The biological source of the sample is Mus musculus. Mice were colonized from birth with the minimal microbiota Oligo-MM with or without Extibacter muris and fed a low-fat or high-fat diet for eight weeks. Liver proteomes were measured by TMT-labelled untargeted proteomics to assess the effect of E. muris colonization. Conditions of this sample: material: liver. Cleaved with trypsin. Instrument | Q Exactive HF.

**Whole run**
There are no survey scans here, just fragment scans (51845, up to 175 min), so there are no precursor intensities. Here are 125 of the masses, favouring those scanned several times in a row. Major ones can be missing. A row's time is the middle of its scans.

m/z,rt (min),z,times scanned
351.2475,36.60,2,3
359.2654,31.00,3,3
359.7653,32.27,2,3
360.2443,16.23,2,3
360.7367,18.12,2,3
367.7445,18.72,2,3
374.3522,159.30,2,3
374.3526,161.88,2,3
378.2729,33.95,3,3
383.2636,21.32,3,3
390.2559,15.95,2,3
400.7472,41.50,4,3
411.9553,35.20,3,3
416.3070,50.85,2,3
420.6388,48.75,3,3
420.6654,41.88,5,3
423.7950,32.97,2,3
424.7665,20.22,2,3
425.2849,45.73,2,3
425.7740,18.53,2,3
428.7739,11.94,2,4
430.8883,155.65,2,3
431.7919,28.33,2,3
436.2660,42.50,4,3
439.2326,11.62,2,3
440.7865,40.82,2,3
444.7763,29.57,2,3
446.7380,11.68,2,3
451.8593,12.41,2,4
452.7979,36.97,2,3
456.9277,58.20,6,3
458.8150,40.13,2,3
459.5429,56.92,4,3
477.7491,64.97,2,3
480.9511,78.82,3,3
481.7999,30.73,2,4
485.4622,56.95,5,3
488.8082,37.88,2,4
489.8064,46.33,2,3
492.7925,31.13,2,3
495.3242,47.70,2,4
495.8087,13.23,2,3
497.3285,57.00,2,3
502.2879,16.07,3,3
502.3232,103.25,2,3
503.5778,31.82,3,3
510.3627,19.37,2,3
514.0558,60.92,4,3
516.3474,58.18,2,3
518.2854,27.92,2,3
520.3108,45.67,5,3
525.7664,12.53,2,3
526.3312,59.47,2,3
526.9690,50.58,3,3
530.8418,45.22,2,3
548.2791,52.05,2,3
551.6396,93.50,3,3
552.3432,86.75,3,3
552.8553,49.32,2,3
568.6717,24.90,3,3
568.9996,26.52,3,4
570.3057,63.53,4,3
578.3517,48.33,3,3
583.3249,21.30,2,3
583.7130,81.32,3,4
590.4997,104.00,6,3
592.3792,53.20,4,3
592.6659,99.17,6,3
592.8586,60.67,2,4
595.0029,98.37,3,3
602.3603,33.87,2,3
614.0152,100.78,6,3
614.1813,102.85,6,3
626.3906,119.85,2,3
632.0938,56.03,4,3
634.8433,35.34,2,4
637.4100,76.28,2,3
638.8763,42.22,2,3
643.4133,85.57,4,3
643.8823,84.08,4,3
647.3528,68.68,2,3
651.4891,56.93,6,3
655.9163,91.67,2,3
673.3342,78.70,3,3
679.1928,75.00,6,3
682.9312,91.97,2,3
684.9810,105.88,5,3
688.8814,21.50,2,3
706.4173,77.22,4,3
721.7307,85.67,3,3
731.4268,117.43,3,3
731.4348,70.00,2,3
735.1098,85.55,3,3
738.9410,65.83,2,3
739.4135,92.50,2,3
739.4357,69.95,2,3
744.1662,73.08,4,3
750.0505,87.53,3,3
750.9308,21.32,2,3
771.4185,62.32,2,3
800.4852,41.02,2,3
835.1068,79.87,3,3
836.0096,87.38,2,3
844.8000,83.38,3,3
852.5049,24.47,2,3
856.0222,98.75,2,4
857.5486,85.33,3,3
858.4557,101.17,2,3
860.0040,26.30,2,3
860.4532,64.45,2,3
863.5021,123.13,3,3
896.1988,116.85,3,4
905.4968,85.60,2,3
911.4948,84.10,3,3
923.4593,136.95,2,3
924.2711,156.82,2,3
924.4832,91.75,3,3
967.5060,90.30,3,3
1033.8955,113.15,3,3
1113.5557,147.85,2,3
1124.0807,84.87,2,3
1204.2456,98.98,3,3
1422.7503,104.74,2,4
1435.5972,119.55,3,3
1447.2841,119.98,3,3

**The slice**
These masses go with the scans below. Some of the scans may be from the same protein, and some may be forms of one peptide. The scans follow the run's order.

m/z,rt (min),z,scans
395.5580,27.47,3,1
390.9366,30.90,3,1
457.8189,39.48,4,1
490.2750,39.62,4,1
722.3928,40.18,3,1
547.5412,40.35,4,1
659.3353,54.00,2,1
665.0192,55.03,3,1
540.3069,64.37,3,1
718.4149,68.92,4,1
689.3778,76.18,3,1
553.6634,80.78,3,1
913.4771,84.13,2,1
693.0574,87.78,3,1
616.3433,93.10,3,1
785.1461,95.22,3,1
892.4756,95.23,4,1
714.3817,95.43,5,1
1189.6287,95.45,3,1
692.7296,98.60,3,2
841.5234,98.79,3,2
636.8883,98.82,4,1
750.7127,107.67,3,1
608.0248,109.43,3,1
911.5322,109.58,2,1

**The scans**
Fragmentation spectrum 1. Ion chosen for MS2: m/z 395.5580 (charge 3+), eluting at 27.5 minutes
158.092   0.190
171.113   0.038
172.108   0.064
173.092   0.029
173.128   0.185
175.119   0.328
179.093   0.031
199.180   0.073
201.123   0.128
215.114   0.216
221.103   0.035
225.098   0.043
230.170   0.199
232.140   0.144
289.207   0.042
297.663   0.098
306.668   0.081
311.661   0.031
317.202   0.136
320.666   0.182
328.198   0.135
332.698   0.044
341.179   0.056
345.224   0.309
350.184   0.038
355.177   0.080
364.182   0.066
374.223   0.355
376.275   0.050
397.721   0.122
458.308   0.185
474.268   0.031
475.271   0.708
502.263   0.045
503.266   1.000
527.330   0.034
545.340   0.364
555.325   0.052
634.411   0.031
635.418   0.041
Match: [+229.1629]-SGEHSIIGR
Probability: 0.99
Source protein: Superoxide dismutase [Cu-Zn] (Sod1, P08228)
Fragment ions:
175.12: y1
232.14: y2
345.22: y3
458.31: y4
545.34: y5
317.20: b1
374.22: b2
503.27: b3
320.67: b4++
364.18: b5++
158.09: y1-NH3
215.11: y2-NH3
328.20: y3-NH3
527.33: y5-H2O
332.70: y6-H2O++
311.66: b4-H2O++
355.18: b5-H2O++
289.21: a1
475.27: a3
171.11: int(IG)
173.13: int(SI-CO)
201.12: int(SI)
225.10: int(HS)
230.17: cleaved tag

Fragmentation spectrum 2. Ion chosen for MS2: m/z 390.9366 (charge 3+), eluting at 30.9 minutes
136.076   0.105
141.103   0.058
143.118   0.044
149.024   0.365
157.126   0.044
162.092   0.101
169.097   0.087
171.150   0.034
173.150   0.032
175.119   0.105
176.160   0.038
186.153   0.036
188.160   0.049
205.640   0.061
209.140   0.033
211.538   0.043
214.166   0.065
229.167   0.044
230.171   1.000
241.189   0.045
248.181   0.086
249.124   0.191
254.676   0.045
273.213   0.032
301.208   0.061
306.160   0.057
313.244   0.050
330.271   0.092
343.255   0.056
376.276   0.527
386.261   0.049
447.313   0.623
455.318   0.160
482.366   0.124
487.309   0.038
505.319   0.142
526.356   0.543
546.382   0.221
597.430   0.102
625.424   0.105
Match: K[+229.1629]PAVVAK[+229.1629]
Probability: 0.80
Source protein: Elongation factor 1-beta (Eef1b, O70251), if the peptide is right
Fragment ions:
376.28: y1
447.31: y2
546.38: y3
455.32: b2
526.36: b3
625.42: b4
254.68: b3-H2O++
330.27: a1
597.43: a4
141.10: int(PA-CO)
169.10: int(PA)
230.17: cleaved tag

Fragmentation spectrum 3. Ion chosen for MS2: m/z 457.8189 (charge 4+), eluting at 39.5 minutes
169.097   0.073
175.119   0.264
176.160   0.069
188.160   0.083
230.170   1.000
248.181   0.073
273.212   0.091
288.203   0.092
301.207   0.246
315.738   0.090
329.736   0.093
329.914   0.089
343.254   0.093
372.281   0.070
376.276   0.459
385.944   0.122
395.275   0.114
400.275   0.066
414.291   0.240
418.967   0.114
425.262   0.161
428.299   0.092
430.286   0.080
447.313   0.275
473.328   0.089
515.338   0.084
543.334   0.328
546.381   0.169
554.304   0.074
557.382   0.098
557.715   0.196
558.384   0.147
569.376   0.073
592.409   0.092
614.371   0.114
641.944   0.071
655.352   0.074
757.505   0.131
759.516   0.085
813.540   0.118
Match: [+229.1629]-AK[+229.1629]K[+229.1629]PAVVAK[+229.1629]
Probability: 0.99
Source protein: Elongation factor 1-beta (Eef1b, O70251)
Fragment ions:
376.28: y1
447.31: y2
546.38: y3
813.54: y6
301.21: b1
329.74: b2++
592.41: b5++
395.28: b5+++
641.94: b6++
428.30: b6+++
430.29: y2-NH3
273.21: a1
230.17: cleaved tag

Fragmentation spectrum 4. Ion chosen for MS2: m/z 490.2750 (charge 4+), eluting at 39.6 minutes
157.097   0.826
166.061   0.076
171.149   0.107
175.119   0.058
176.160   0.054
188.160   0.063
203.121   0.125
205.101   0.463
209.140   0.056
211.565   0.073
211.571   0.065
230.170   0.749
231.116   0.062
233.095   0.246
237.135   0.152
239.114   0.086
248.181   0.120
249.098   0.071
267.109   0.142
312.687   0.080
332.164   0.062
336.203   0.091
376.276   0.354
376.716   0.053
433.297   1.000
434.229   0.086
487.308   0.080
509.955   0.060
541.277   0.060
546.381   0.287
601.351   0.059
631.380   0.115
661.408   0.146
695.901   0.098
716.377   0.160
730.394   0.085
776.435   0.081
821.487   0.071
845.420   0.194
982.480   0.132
Match: TMVVHEK[+229.1629]QDDLGK[+229.1629]
Probability: 0.99
Source protein: Superoxide dismutase [Cu-Zn] (Sod1, P08228)
Fragment ions:
376.28: y1
433.30: y2
546.38: y3
661.41: y4
776.44: y5
631.38: y7++
695.90: y8++
509.96: y9+++
233.10: b2
332.16: b3
205.10: a2
203.12: int(MV-CO)
209.14: int(VH-CO)
231.12: int(MV)
237.14: int(VH)
239.11: int(HE-CO)
249.10: int(HE-H2O)
267.11: int(HE)
336.20: int(VVH)
487.31: int(EK[+229.1629])
601.35: int(K[+229.1629]QD)
716.38: int(K[+229.1629]QDD)
730.39: int(EK[+229.1629]QD)
230.17: cleaved tag

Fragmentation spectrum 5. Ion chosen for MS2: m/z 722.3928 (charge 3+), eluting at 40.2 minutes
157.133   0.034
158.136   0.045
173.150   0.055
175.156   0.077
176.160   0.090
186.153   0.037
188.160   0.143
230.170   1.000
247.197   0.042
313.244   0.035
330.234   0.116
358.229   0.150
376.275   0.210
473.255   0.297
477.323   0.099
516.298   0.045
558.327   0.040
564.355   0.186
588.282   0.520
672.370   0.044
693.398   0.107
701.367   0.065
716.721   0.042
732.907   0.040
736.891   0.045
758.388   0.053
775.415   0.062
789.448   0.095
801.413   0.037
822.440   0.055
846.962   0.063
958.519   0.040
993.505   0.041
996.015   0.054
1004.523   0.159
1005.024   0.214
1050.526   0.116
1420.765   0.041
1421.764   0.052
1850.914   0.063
Match: [+229.1629]-QDDLGK[+229.1629]GGNEESTK[+229.1629]
Probability: 0.99
Source protein: Superoxide dismutase [Cu-Zn] (Sod1, P08228)
Fragment ions:
376.28: y1
477.32: y2
564.36: y3
693.40: y4
822.44: y5
993.51: y7
1050.53: y8
732.91: y10++
789.45: y11++
846.96: y12++
358.23: b1
473.26: b2
588.28: b3
701.37: b4
758.39: b5
558.33: b6++
672.37: b9++
736.89: b10++
801.41: b11++
330.23: a1
716.72: p-NH3+++
230.17: cleaved tag

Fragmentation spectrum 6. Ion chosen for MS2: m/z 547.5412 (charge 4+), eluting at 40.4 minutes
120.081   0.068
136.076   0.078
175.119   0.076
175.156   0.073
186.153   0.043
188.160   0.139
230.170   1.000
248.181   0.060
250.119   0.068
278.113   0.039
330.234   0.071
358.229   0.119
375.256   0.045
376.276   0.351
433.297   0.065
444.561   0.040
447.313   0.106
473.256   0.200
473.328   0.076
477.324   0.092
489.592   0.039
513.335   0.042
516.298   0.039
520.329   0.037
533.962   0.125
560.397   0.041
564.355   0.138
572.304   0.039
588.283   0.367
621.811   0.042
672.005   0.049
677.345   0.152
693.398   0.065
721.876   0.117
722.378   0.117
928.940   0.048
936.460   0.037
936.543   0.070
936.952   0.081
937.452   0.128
Match: [+229.1629]-QDDLGK[+229.1629]GGNEESTK[+229.1629] + a sodium ion in place of a proton (+21.982 Da) (site open)
Probability: 0.40
Source protein: Superoxide dismutase [Cu-Zn] (Sod1, P08228), if the peptide is right
Fragment ions:
376.28: y1
477.32: y2
564.36: y3
533.96: y11+++
572.30: y12+++
358.23: b1
473.26: b2
588.28: b3
330.23: a1
230.17: cleaved tag

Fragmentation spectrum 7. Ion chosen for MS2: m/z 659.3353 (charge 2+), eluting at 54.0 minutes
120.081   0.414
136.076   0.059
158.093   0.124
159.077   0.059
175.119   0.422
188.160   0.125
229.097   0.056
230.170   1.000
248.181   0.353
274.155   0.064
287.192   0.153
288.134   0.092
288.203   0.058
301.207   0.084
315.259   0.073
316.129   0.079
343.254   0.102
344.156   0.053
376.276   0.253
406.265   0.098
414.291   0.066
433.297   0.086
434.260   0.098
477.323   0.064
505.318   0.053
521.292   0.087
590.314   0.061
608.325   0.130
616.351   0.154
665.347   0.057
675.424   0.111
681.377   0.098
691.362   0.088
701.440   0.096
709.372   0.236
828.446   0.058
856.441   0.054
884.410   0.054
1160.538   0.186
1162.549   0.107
Match: [+229.1629]-GFSSTFTGER
Probability: 0.99
Source protein: Corrinoid adenosyltransferase MMAB (Mmab, Q9D273)
Fragment ions:
175.12: y1
884.41: y8
287.19: b1
434.26: b2
521.29: b3
608.33: b4
709.37: b5
856.44: b6
158.09: y1-NH3
344.16: y3-NH3
590.31: b4-H2O
691.36: b5-H2O
406.27: a2
681.38: a5
828.45: a6
120.08: imm(F)
230.17: cleaved tag

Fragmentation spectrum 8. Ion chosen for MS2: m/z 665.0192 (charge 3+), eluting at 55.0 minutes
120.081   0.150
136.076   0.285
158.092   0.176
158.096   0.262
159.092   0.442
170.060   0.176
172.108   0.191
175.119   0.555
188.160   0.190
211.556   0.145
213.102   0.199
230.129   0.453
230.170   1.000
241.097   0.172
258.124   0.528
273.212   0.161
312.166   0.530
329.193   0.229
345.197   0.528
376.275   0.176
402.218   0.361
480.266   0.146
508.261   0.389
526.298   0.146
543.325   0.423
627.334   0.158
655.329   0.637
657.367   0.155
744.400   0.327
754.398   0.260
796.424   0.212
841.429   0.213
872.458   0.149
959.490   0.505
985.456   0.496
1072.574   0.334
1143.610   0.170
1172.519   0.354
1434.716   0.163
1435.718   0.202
Match: [+229.1629]-DRSNQLPGRSHGFHR
Probability: 0.40
Fragment ions:
175.12: y1
230.13: y3++
345.20: b1
841.43: b13++
158.09: y1-NH3
120.08: imm(F)
230.17: cleaved tag

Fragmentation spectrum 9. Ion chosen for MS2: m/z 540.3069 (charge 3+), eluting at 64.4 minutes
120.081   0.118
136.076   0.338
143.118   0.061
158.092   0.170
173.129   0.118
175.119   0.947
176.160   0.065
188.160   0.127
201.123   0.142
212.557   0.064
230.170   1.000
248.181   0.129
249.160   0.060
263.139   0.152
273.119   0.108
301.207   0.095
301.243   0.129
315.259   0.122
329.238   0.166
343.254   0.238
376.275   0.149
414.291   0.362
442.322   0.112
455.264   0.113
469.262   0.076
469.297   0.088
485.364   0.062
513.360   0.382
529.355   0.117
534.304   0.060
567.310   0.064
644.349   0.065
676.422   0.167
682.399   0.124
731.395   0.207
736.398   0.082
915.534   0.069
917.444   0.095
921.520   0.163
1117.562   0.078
Match: [+229.1629]-VISLSGEHSIIGR with a sodium ion in place of a proton (+21.982 Da) (unlocalised)
Probability: 0.40
Source protein: Superoxide dismutase [Cu-Zn] (Sod1, P08228), if the peptide is right
Fragment ions:
175.12: y1
682.40: y6
329.24: b1
442.32: b2
529.36: b3
158.09: y1-NH3
301.24: a1
534.30: p-H2O+++
230.17: cleaved tag

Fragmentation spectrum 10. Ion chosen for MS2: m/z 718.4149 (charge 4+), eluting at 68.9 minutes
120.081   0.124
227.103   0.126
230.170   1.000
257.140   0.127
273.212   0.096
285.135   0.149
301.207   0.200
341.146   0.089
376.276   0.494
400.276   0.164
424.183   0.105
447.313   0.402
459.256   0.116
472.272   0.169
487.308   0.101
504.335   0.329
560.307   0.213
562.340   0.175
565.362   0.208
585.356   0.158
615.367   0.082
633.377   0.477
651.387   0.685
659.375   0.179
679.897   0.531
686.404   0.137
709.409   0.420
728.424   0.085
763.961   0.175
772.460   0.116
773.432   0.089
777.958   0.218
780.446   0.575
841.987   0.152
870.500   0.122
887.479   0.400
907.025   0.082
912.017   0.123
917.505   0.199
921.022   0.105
Match: [+229.1629]-AVC[+57.0215]VLK[+229.1629]GDGPVQGTIHFEQK[+229.1629]
Probability: 0.90
Source protein: Superoxide dismutase [Cu-Zn] (Sod1, P08228)
Fragment ions:
376.28: y1
504.34: y2
633.38: y3
780.45: y4
917.51: y5
459.26: y5++
301.21: b1
400.28: b2
560.31: b3
659.38: b4
772.46: b5
565.36: b6++
651.39: b8++
679.90: b9++
728.42: b10++
777.96: b11++
841.99: b12++
870.50: b13++
921.02: b14++
487.31: y2-NH3
615.37: y3-H2O
585.36: b7-NH3++
912.02: b14-H2O++
273.21: a1
257.14: int(HF-CO)
285.14: int(HF)
120.08: imm(F)
230.17: cleaved tag

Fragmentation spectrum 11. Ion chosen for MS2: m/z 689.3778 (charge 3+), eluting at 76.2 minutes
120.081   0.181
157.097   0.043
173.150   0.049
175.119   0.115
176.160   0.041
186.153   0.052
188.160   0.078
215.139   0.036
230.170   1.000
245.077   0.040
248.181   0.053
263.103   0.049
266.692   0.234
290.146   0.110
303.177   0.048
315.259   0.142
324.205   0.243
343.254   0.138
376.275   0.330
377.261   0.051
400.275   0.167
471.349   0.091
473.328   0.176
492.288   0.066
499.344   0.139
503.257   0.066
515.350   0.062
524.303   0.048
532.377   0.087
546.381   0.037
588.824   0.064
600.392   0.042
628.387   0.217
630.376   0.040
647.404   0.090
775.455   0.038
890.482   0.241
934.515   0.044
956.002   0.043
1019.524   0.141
Match: [+229.1629]-LGVEFDEITADDRK[+229.1629]
Probability: 0.99
Source protein: Fatty acid-binding protein, adipocyte (Fabp4, P04117)
Fragment ions:
376.28: y1
532.38: y2
266.69: y2++
647.40: y3
324.21: y3++
934.52: y6
524.30: y7++
588.82: y8++
343.25: b1
400.28: b2
499.34: b3
628.39: b4
775.46: b5
890.48: b6
1019.52: b7
515.35: y2-NH3
630.38: y3-NH3
315.26: a1
471.35: a3
600.39: a4
157.10: int(GV)
215.14: int(IT)
245.08: int(DE)
263.10: int(FD)
120.08: imm(F)
230.17: cleaved tag

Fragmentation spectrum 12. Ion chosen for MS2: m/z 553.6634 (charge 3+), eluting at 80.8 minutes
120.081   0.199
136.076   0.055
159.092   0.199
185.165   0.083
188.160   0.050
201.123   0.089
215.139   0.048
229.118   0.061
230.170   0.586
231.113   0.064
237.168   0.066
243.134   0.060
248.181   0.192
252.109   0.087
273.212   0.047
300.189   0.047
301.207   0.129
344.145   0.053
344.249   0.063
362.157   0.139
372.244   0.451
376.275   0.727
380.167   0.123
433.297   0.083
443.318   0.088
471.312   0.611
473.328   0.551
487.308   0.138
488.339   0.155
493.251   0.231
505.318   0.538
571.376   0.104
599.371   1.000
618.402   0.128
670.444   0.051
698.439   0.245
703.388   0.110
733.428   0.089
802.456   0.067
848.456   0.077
Match: [+229.1629]-AAVQVLDDIEK[+229.1629]
Probability: 0.99
Source protein: Methylmalonyl-CoA mutase, mitochondrial (Mmut, P16332)
Fragment ions:
376.28: y1
505.32: y2
618.40: y3
733.43: y4
848.46: y5
301.21: b1
372.24: b2
471.31: b3
599.37: b4
698.44: b5
487.31: y2-H2O
273.21: a1
344.25: a2
443.32: a3
571.38: a4
670.44: a5
201.12: int(LD-CO)
215.14: int(IE-CO)
229.12: int(LD)
243.13: int(IE)
344.15: int(LDD)
230.17: cleaved tag

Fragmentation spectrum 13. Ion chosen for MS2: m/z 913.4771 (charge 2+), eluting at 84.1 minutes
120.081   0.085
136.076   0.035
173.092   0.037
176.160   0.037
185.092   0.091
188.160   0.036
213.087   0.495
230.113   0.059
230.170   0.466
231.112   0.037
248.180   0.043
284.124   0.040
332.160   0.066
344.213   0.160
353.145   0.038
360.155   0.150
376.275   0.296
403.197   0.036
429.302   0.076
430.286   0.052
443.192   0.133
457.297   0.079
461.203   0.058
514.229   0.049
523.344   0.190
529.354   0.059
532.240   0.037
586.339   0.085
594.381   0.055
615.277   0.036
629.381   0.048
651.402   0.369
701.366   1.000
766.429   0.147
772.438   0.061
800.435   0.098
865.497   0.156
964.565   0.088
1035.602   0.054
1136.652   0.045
Match: SAPDFTATAVVDGAFK[+229.1629]
Probability: 0.99
Source protein: Peroxiredoxin-2 (Prdx2, Q61171)
Fragment ions:
376.28: y1
523.34: y2
594.38: y3
651.40: y4
766.43: y5
865.50: y6
964.57: y7
1035.60: y8
1136.65: y9
353.15: b4-H2O
284.12: int(APD)
360.16: int(PDF)
461.20: int(PDFT)
532.24: int(PDFTA)
120.08: imm(F)
230.17: cleaved tag

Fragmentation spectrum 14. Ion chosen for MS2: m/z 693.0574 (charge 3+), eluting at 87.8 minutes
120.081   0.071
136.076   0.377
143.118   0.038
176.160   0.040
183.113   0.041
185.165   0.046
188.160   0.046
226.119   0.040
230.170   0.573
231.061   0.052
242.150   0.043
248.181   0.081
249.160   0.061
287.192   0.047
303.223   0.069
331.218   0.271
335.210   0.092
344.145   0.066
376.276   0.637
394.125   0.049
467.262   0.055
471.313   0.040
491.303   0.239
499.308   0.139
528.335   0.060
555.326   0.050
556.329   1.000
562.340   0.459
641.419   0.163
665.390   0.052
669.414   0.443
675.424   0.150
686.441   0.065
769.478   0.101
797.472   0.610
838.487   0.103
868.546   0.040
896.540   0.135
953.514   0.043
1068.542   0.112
Match: [+229.1629]-TPAGLQVLN[+0.9840]DYLADK[+229.1629]
Probability: 0.99
Source protein: Elongation factor 1-beta (Eef1b, O70251)
Fragment ions:
376.28: y1
491.30: y2
562.34: y3
675.42: y4
838.49: y5
953.51: y6
1068.54: y7
331.22: b1
499.31: b3
556.33: b4
669.41: b5
797.47: b6
896.54: b7
303.22: a1
471.31: a3
528.34: a4
641.42: a5
769.48: a6
868.55: a7
226.12: int(PAG)
231.06: int(N[+0.9840]D)
242.15: int(LQ)
344.15: int(LN[+0.9840]D)
394.13: int(N[+0.9840]DY)
467.26: int(PAGLQ)
136.08: imm(Y)
230.17: cleaved tag

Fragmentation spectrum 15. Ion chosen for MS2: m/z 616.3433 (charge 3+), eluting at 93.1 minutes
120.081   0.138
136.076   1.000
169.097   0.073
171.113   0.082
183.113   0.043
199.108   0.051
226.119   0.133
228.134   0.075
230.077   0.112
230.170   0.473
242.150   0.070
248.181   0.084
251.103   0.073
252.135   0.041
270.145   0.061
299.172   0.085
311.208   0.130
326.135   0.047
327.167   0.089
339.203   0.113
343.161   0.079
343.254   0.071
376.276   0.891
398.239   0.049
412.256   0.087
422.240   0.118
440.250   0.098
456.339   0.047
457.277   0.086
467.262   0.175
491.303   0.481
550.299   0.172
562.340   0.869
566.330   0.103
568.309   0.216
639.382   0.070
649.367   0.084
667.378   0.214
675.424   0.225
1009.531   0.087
Against scan 14, this peptide measures about 230.14 Da lighter. The peaks in common include scan 14's y1, y2, y3 and y4.
Match: TPAGLQVLNDYLADK[+229.1629]
Probability: 0.99
Source protein: Elongation factor 1-beta (Eef1b, O70251)
Fragment ions:
376.28: y1
491.30: y2
562.34: y3
675.42: y4
199.11: b2
270.15: b3
327.17: b4
440.25: b5
568.31: b6
667.38: b7
1009.53: b10
252.14: b3-H2O
422.24: b5-H2O
550.30: b6-H2O
649.37: b7-H2O
171.11: a2
242.15: a3
299.17: a4
412.26: a5
639.38: a7
169.10: int(PA)
226.12: int(PAG)
228.13: int(QV)
230.08: int(ND)
339.20: int(PAGL)
343.16: int(LND)
398.24: int(GLQV)
467.26: int(PAGLQ)
566.33: int(PAGLQV)
136.08: imm(Y)
230.17: cleaved tag

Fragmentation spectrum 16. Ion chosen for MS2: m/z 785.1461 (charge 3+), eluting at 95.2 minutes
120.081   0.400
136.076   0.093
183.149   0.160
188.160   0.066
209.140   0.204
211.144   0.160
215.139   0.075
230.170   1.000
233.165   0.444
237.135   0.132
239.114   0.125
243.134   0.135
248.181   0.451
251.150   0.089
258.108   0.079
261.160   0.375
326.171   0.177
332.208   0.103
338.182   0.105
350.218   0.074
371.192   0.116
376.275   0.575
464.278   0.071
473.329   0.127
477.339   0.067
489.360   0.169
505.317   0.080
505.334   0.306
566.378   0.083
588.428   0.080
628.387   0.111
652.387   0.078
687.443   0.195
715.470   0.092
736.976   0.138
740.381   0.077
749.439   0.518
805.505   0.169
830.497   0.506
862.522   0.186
Match: unknown

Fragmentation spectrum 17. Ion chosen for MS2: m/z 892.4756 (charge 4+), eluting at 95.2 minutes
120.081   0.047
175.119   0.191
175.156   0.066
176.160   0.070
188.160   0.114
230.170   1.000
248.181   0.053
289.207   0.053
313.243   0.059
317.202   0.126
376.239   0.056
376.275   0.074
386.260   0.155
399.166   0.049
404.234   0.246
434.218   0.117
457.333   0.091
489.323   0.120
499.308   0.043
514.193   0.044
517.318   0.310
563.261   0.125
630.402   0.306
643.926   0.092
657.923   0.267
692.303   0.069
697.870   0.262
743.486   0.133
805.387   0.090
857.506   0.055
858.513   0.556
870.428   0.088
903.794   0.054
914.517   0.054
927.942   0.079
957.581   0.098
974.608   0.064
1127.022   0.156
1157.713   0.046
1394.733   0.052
Match: [+229.1629]-SSILLDVK[+229.1629]PWDDETDMTK[+229.1629]LEEC[+57.0215]VR
Probability: 0.99
Source protein: Elongation factor 1-beta (Eef1b, O70251)
Fragment ions:
175.12: y1
434.22: y3
563.26: y4
692.30: y5
805.39: y6
1394.73: y9
697.87: y9++
870.43: y12++
927.94: y13++
1127.02: y16++
903.79: y18+++
317.20: b1
404.23: b2
517.32: b3
630.40: b4
743.49: b5
858.51: b6
957.58: b7
657.92: b8++
914.52: b12++
499.31: b3-H2O
289.21: a1
376.24: a2
489.32: a3
399.17: int(PWD)
457.33: int(VK[+229.1629])
514.19: int(PWDD)
230.17: cleaved tag

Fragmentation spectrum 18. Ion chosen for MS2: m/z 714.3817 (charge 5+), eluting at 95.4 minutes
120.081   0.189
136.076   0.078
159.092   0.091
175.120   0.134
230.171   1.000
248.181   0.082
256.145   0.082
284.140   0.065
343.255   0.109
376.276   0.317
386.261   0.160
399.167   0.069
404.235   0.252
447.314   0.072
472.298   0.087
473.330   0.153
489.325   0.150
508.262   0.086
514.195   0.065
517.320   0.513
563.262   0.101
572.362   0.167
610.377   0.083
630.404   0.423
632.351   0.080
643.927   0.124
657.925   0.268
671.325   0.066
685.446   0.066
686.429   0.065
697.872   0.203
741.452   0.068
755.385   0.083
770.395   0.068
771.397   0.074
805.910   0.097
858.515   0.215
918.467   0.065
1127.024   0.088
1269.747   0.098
Match: [+229.1629]-SSILLDVK[+229.1629]PWDDETDMTK[+229.1629]LEEC[+57.0215]VR picked at isotope +1
Probability: 0.90
Source protein: Elongation factor 1-beta (Eef1b, O70251)
Fragment ions:
175.12: y1
563.26: y4
632.35: y8++
697.87: y9++
755.39: y10++
805.91: y11++
1127.02: y16++
404.24: b2
517.32: b3
630.40: b4
858.52: b6
657.93: b8++
489.33: a3
256.15: int(PW-CO)
284.14: int(PW)
399.17: int(PWD)
514.20: int(PWDD)
572.36: int(DVK[+229.1629])
685.45: int(LDVK[+229.1629])
159.09: imm(W)
230.17: cleaved tag

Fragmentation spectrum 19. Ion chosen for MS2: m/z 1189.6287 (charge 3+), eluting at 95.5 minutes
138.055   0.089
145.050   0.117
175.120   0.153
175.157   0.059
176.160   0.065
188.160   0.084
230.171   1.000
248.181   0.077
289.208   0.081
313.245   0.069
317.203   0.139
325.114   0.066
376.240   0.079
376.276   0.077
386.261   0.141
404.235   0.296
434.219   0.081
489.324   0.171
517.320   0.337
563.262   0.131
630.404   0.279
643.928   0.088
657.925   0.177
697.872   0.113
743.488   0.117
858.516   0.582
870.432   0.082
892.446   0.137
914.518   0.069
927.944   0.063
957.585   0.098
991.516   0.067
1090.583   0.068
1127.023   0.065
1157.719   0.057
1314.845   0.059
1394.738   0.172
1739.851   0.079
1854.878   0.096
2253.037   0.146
Same neutral mass as scan 17, at another charge and at about the same time. The peaks in common include scan 17's y1, y3, y4, y9, y9++, y12++, y13++ and y16++.
Match: [+229.1629]-SSILLDVK[+229.1629]PWDDETDMTK[+229.1629]LEEC[+57.0215]VR
Probability: 0.99
Source protein: Elongation factor 1-beta (Eef1b, O70251)
Fragment ions:
175.12: y1
434.22: y3
563.26: y4
1394.74: y9
697.87: y9++
1739.85: y12
870.43: y12++
1854.88: y13
927.94: y13++
2253.04: y16
1127.02: y16++
317.20: b1
404.24: b2
517.32: b3
630.40: b4
743.49: b5
858.52: b6
957.59: b7
1314.85: b8
657.93: b8++
914.52: b12++
289.21: a1
376.24: a2
489.32: a3
230.17: cleaved tag

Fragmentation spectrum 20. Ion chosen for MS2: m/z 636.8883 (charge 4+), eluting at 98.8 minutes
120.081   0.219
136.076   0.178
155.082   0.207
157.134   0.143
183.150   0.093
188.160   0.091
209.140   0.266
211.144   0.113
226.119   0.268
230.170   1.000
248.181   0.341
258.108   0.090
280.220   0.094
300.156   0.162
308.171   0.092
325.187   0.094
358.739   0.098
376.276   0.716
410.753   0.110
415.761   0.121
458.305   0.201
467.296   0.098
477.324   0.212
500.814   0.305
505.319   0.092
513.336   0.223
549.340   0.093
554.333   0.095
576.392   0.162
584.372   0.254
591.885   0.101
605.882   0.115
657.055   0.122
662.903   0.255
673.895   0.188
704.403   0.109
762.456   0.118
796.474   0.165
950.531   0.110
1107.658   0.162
Match: [+229.1629]-K[+229.1629]EGGLGPLNIPLLADVTK[+229.1629], carrying a sodium ion in place of a proton (+21.982 Da) at an undetermined site
Probability: 0.90
Source protein: Peroxiredoxin-2 (Prdx2, Q61171)
Fragment ions:
376.28: y1
477.32: y2
576.39: y3
1107.66: y8
554.33: y8++
358.74: b2++
415.76: b4++
500.81: b6++
549.34: b7++
605.88: b8++
662.90: b9++
325.19: int(PLN)
230.17: cleaved tag

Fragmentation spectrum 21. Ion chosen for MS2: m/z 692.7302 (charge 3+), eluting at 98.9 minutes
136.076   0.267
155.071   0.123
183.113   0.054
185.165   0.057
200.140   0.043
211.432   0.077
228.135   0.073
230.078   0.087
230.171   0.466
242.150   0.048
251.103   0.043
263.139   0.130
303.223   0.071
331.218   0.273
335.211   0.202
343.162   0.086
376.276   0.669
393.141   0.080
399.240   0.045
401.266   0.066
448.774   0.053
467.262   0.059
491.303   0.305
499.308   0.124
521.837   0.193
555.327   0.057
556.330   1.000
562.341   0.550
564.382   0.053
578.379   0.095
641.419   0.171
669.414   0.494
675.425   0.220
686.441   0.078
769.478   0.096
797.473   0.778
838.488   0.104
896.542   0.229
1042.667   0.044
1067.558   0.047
Compared with scan 15, this peptide measures about 229.16 Da heavier. The peaks in common include scan 15's y1, y2, y3 and y4. Moved by the same mass: that scan's b3 to 499.31, b4 to 556.33, b5 to 669.41, b6 to 797.47, b7 to 896.54.
Match: [+229.1629]-TPAGLQVLNDYLADK[+229.1629]
Probability: 0.99
Source protein: Elongation factor 1-beta (Eef1b, O70251)
Fragment ions:
376.28: y1
491.30: y2
562.34: y3
675.43: y4
838.49: y5
1067.56: y7
331.22: b1
499.31: b3
556.33: b4
669.41: b5
797.47: b6
896.54: b7
303.22: a1
641.42: a5
769.48: a6
200.14: int(QV-CO)
228.14: int(QV)
230.08: int(ND)
242.15: int(LQ)
343.16: int(LND)
393.14: int(NDY)
467.26: int(PAGLQ)
136.08: imm(Y)
230.17: cleaved tag

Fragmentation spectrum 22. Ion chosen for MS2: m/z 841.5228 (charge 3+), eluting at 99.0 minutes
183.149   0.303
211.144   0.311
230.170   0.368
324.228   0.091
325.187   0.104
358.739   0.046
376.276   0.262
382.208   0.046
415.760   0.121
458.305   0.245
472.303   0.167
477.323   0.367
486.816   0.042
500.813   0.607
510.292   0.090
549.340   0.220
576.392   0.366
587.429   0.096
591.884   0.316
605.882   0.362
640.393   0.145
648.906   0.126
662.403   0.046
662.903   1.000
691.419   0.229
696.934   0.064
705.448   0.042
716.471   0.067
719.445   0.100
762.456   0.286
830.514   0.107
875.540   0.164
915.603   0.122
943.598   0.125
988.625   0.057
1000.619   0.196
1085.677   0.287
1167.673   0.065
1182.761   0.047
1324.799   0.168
Compared with scan 20, the neutral mass is about 21.98 Da lighter. Shared peaks include that scan's b4++, b6++, b7++, b8++, b9++, y1, y2 and y3. Shifted by that mass: scan 20's y8 to 1085.68.
Match: [+229.1629]-K[+229.1629]EGGLGPLNIPLLADVTK[+229.1629]
Probability: 0.99
Source protein: Peroxiredoxin-2 (Prdx2, Q61171)
Fragment ions:
376.28: y1
477.32: y2
576.39: y3
691.42: y4
762.46: y5
875.54: y6
988.63: y7
1085.68: y8
587.43: b1
716.47: b2
358.74: b2++
830.51: b4
415.76: b4++
943.60: b5
472.30: b5++
1000.62: b6
500.81: b6++
549.34: b7++
605.88: b8++
1324.80: b9
662.90: b9++
719.45: b10++
915.60: a5
183.15: int(PL-CO)
211.14: int(PL)
324.23: int(IPL)
325.19: int(PLN)
382.21: int(GPLN)
510.29: int(PLLAD)
230.17: cleaved tag

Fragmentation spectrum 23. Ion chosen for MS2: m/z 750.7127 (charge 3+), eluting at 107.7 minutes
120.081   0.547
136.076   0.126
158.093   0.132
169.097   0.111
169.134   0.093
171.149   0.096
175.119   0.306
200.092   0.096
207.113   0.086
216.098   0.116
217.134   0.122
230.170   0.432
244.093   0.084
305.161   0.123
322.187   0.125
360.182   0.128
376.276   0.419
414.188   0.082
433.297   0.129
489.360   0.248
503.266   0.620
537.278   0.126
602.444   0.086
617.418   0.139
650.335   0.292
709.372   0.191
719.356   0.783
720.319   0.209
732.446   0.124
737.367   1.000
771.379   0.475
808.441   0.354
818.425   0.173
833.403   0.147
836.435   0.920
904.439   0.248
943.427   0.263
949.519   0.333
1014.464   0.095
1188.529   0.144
Match: [+229.1629]-GTDFSVLLSSAGDSFSQFR
Probability: 0.99
Source protein: Cell death regulator Aven (Aven, Q9D9K3)
Fragment ions:
175.12: y1
322.19: y2
537.28: y4
771.38: y6
943.43: y8
1014.46: y9
1188.53: y11
503.27: b3
650.34: b4
737.37: b5
836.44: b6
949.52: b7
158.09: y1-NH3
305.16: y2-NH3
719.36: b5-H2O
818.43: b6-H2O
709.37: a5
808.44: a6
216.10: int(SQ)
244.09: int(AGD)
120.08: imm(F)
230.17: cleaved tag

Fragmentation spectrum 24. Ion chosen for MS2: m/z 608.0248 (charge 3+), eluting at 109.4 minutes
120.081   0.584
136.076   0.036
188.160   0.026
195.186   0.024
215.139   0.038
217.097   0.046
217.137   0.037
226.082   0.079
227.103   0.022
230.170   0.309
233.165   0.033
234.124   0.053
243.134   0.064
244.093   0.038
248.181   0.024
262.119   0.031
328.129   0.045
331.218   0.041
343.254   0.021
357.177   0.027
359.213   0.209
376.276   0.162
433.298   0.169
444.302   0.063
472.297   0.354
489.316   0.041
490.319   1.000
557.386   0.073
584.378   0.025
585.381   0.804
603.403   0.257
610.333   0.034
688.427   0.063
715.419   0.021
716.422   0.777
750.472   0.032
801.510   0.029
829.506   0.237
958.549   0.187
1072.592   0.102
Match: [+229.1629]-ELLMLENFIGGK[+229.1629]
Probability: 0.99
Source protein: 2-aminomuconic semialdehyde dehydrogenase (Aldh8a1, Q8BH00)
Fragment ions:
376.28: y1
433.30: y2
490.32: y3
603.40: y4
750.47: y5
359.21: b1
472.30: b2
585.38: b3
716.42: b4
829.51: b5
958.55: b6
1072.59: b7
610.33: y9-H2O++
331.22: a1
444.30: a2
557.39: a3
688.43: a4
801.51: a5
215.14: int(LE-CO)
226.08: int(EN-H2O)
234.12: int(NF-CO)
243.13: int(LE)
244.09: int(EN)
262.12: int(NF)
357.18: int(LEN)
120.08: imm(F)
230.17: cleaved tag

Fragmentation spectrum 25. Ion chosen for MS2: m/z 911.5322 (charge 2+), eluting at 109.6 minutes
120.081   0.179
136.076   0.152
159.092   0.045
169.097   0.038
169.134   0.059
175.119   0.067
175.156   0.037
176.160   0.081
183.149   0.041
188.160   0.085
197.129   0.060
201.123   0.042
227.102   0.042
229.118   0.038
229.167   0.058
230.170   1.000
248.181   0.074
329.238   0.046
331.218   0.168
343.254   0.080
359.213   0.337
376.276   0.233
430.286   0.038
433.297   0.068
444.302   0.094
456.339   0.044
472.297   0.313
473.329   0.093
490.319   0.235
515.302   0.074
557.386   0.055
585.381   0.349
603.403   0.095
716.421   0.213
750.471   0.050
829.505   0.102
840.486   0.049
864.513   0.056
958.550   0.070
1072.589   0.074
The same neutral mass as scan 24, at another charge and at about the same time. Shared peaks include that scan's b5, b6, b7, y1, y2, y3, y4 and y5.
Match: [+229.1629]-ELLMLENFIGGK[+229.1629]
Probability: 0.99
Source protein: 2-aminomuconic semialdehyde dehydrogenase (Aldh8a1, Q8BH00)
Fragment ions:
376.28: y1
433.30: y2
490.32: y3
603.40: y4
750.47: y5
864.51: y6
359.21: b1
472.30: b2
585.38: b3
716.42: b4
829.51: b5
958.55: b6
1072.59: b7
331.22: a1
444.30: a2
557.39: a3
120.08: imm(F)
230.17: cleaved tag

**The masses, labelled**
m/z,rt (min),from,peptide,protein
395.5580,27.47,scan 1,[+229.1629]-SGEHSIIGR,Sod1
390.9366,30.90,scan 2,K[+229.1629]PAVVAK[+229.1629] (uncertain),"Eef1b, if the peptide is right"
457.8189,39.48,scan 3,[+229.1629]-AK[+229.1629]K[+229.1629]PAVVAK[+229.1629],Eef1b
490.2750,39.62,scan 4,TMVVHEK[+229.1629]QDDLGK[+229.1629],Sod1
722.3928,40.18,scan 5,[+229.1629]-QDDLGK[+229.1629]GGNEESTK[+229.1629],Sod1
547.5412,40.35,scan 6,[+229.1629]-QDDLGK[+229.1629]GGNEESTK[+229.1629] with a sodium ion in place of a proton (+21.982 Da); the site is not settled (only a guess),"Sod1, if the peptide is right"
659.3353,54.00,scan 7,[+229.1629]-GFSSTFTGER,Mmab
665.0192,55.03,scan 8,[+229.1629]-DRSNQLPGRSHGFHR (only a guess),-
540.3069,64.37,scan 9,"[+229.1629]-VISLSGEHSIIGR plus a sodium ion in place of a proton (+21.982 Da), site not determined (only a guess)","Sod1, if the peptide is right"
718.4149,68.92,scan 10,[+229.1629]-AVC[+57.0215]VLK[+229.1629]GDGPVQGTIHFEQK[+229.1629],Sod1
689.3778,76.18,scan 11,[+229.1629]-LGVEFDEITADDRK[+229.1629],Fabp4
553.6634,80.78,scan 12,[+229.1629]-AAVQVLDDIEK[+229.1629],Mmut
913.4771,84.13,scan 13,SAPDFTATAVVDGAFK[+229.1629],Prdx2
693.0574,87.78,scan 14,[+229.1629]-TPAGLQVLN[+0.9840]DYLADK[+229.1629],Eef1b
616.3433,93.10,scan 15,TPAGLQVLNDYLADK[+229.1629],Eef1b
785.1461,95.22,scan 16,unknown,-
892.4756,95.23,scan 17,[+229.1629]-SSILLDVK[+229.1629]PWDDETDMTK[+229.1629]LEEC[+57.0215]VR,Eef1b
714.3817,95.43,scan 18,[+229.1629]-SSILLDVK[+229.1629]PWDDETDMTK[+229.1629]LEEC[+57.0215]VR picked at isotope +1,Eef1b
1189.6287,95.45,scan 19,[+229.1629]-SSILLDVK[+229.1629]PWDDETDMTK[+229.1629]LEEC[+57.0215]VR,Eef1b
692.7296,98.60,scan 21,[+229.1629]-TPAGLQVLNDYLADK[+229.1629],Eef1b
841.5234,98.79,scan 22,[+229.1629]-K[+229.1629]EGGLGPLNIPLLADVTK[+229.1629],Prdx2
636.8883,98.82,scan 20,[+229.1629]-K[+229.1629]EGGLGPLNIPLLADVTK[+229.1629] + a sodium ion in place of a proton (+21.982 Da) (site open),Prdx2
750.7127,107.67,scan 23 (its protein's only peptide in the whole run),[+229.1629]-GTDFSVLLSSAGDSFSQFR,Aven (rests on one peptide)
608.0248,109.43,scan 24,[+229.1629]-ELLMLENFIGGK[+229.1629],Aldh8a1
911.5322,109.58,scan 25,[+229.1629]-ELLMLENFIGGK[+229.1629],Aldh8a1

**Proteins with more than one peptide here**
- Scans 1, 4, 5 and 10: 4 peptides of Superoxide dismutase [Cu-Zn] (Sod1, P08228). These scans cover residues 5-24 and 108-137 of its 154 residues. Scans 6 and 9 may belong here too.
- Scans 3, 14, 15, 17, 18, 19 and 21: 3 peptides of Elongation factor 1-beta (Eef1b, O70251). These scans cover residues 8-22 and 131-163 of its 225 residues. Scan 2 may belong here too.
- Scans 13, 20 and 22: 2 peptides of Peroxiredoxin-2 (Prdx2, Q61171). These scans cover residues 11-26 and 92-109 of its 198 residues.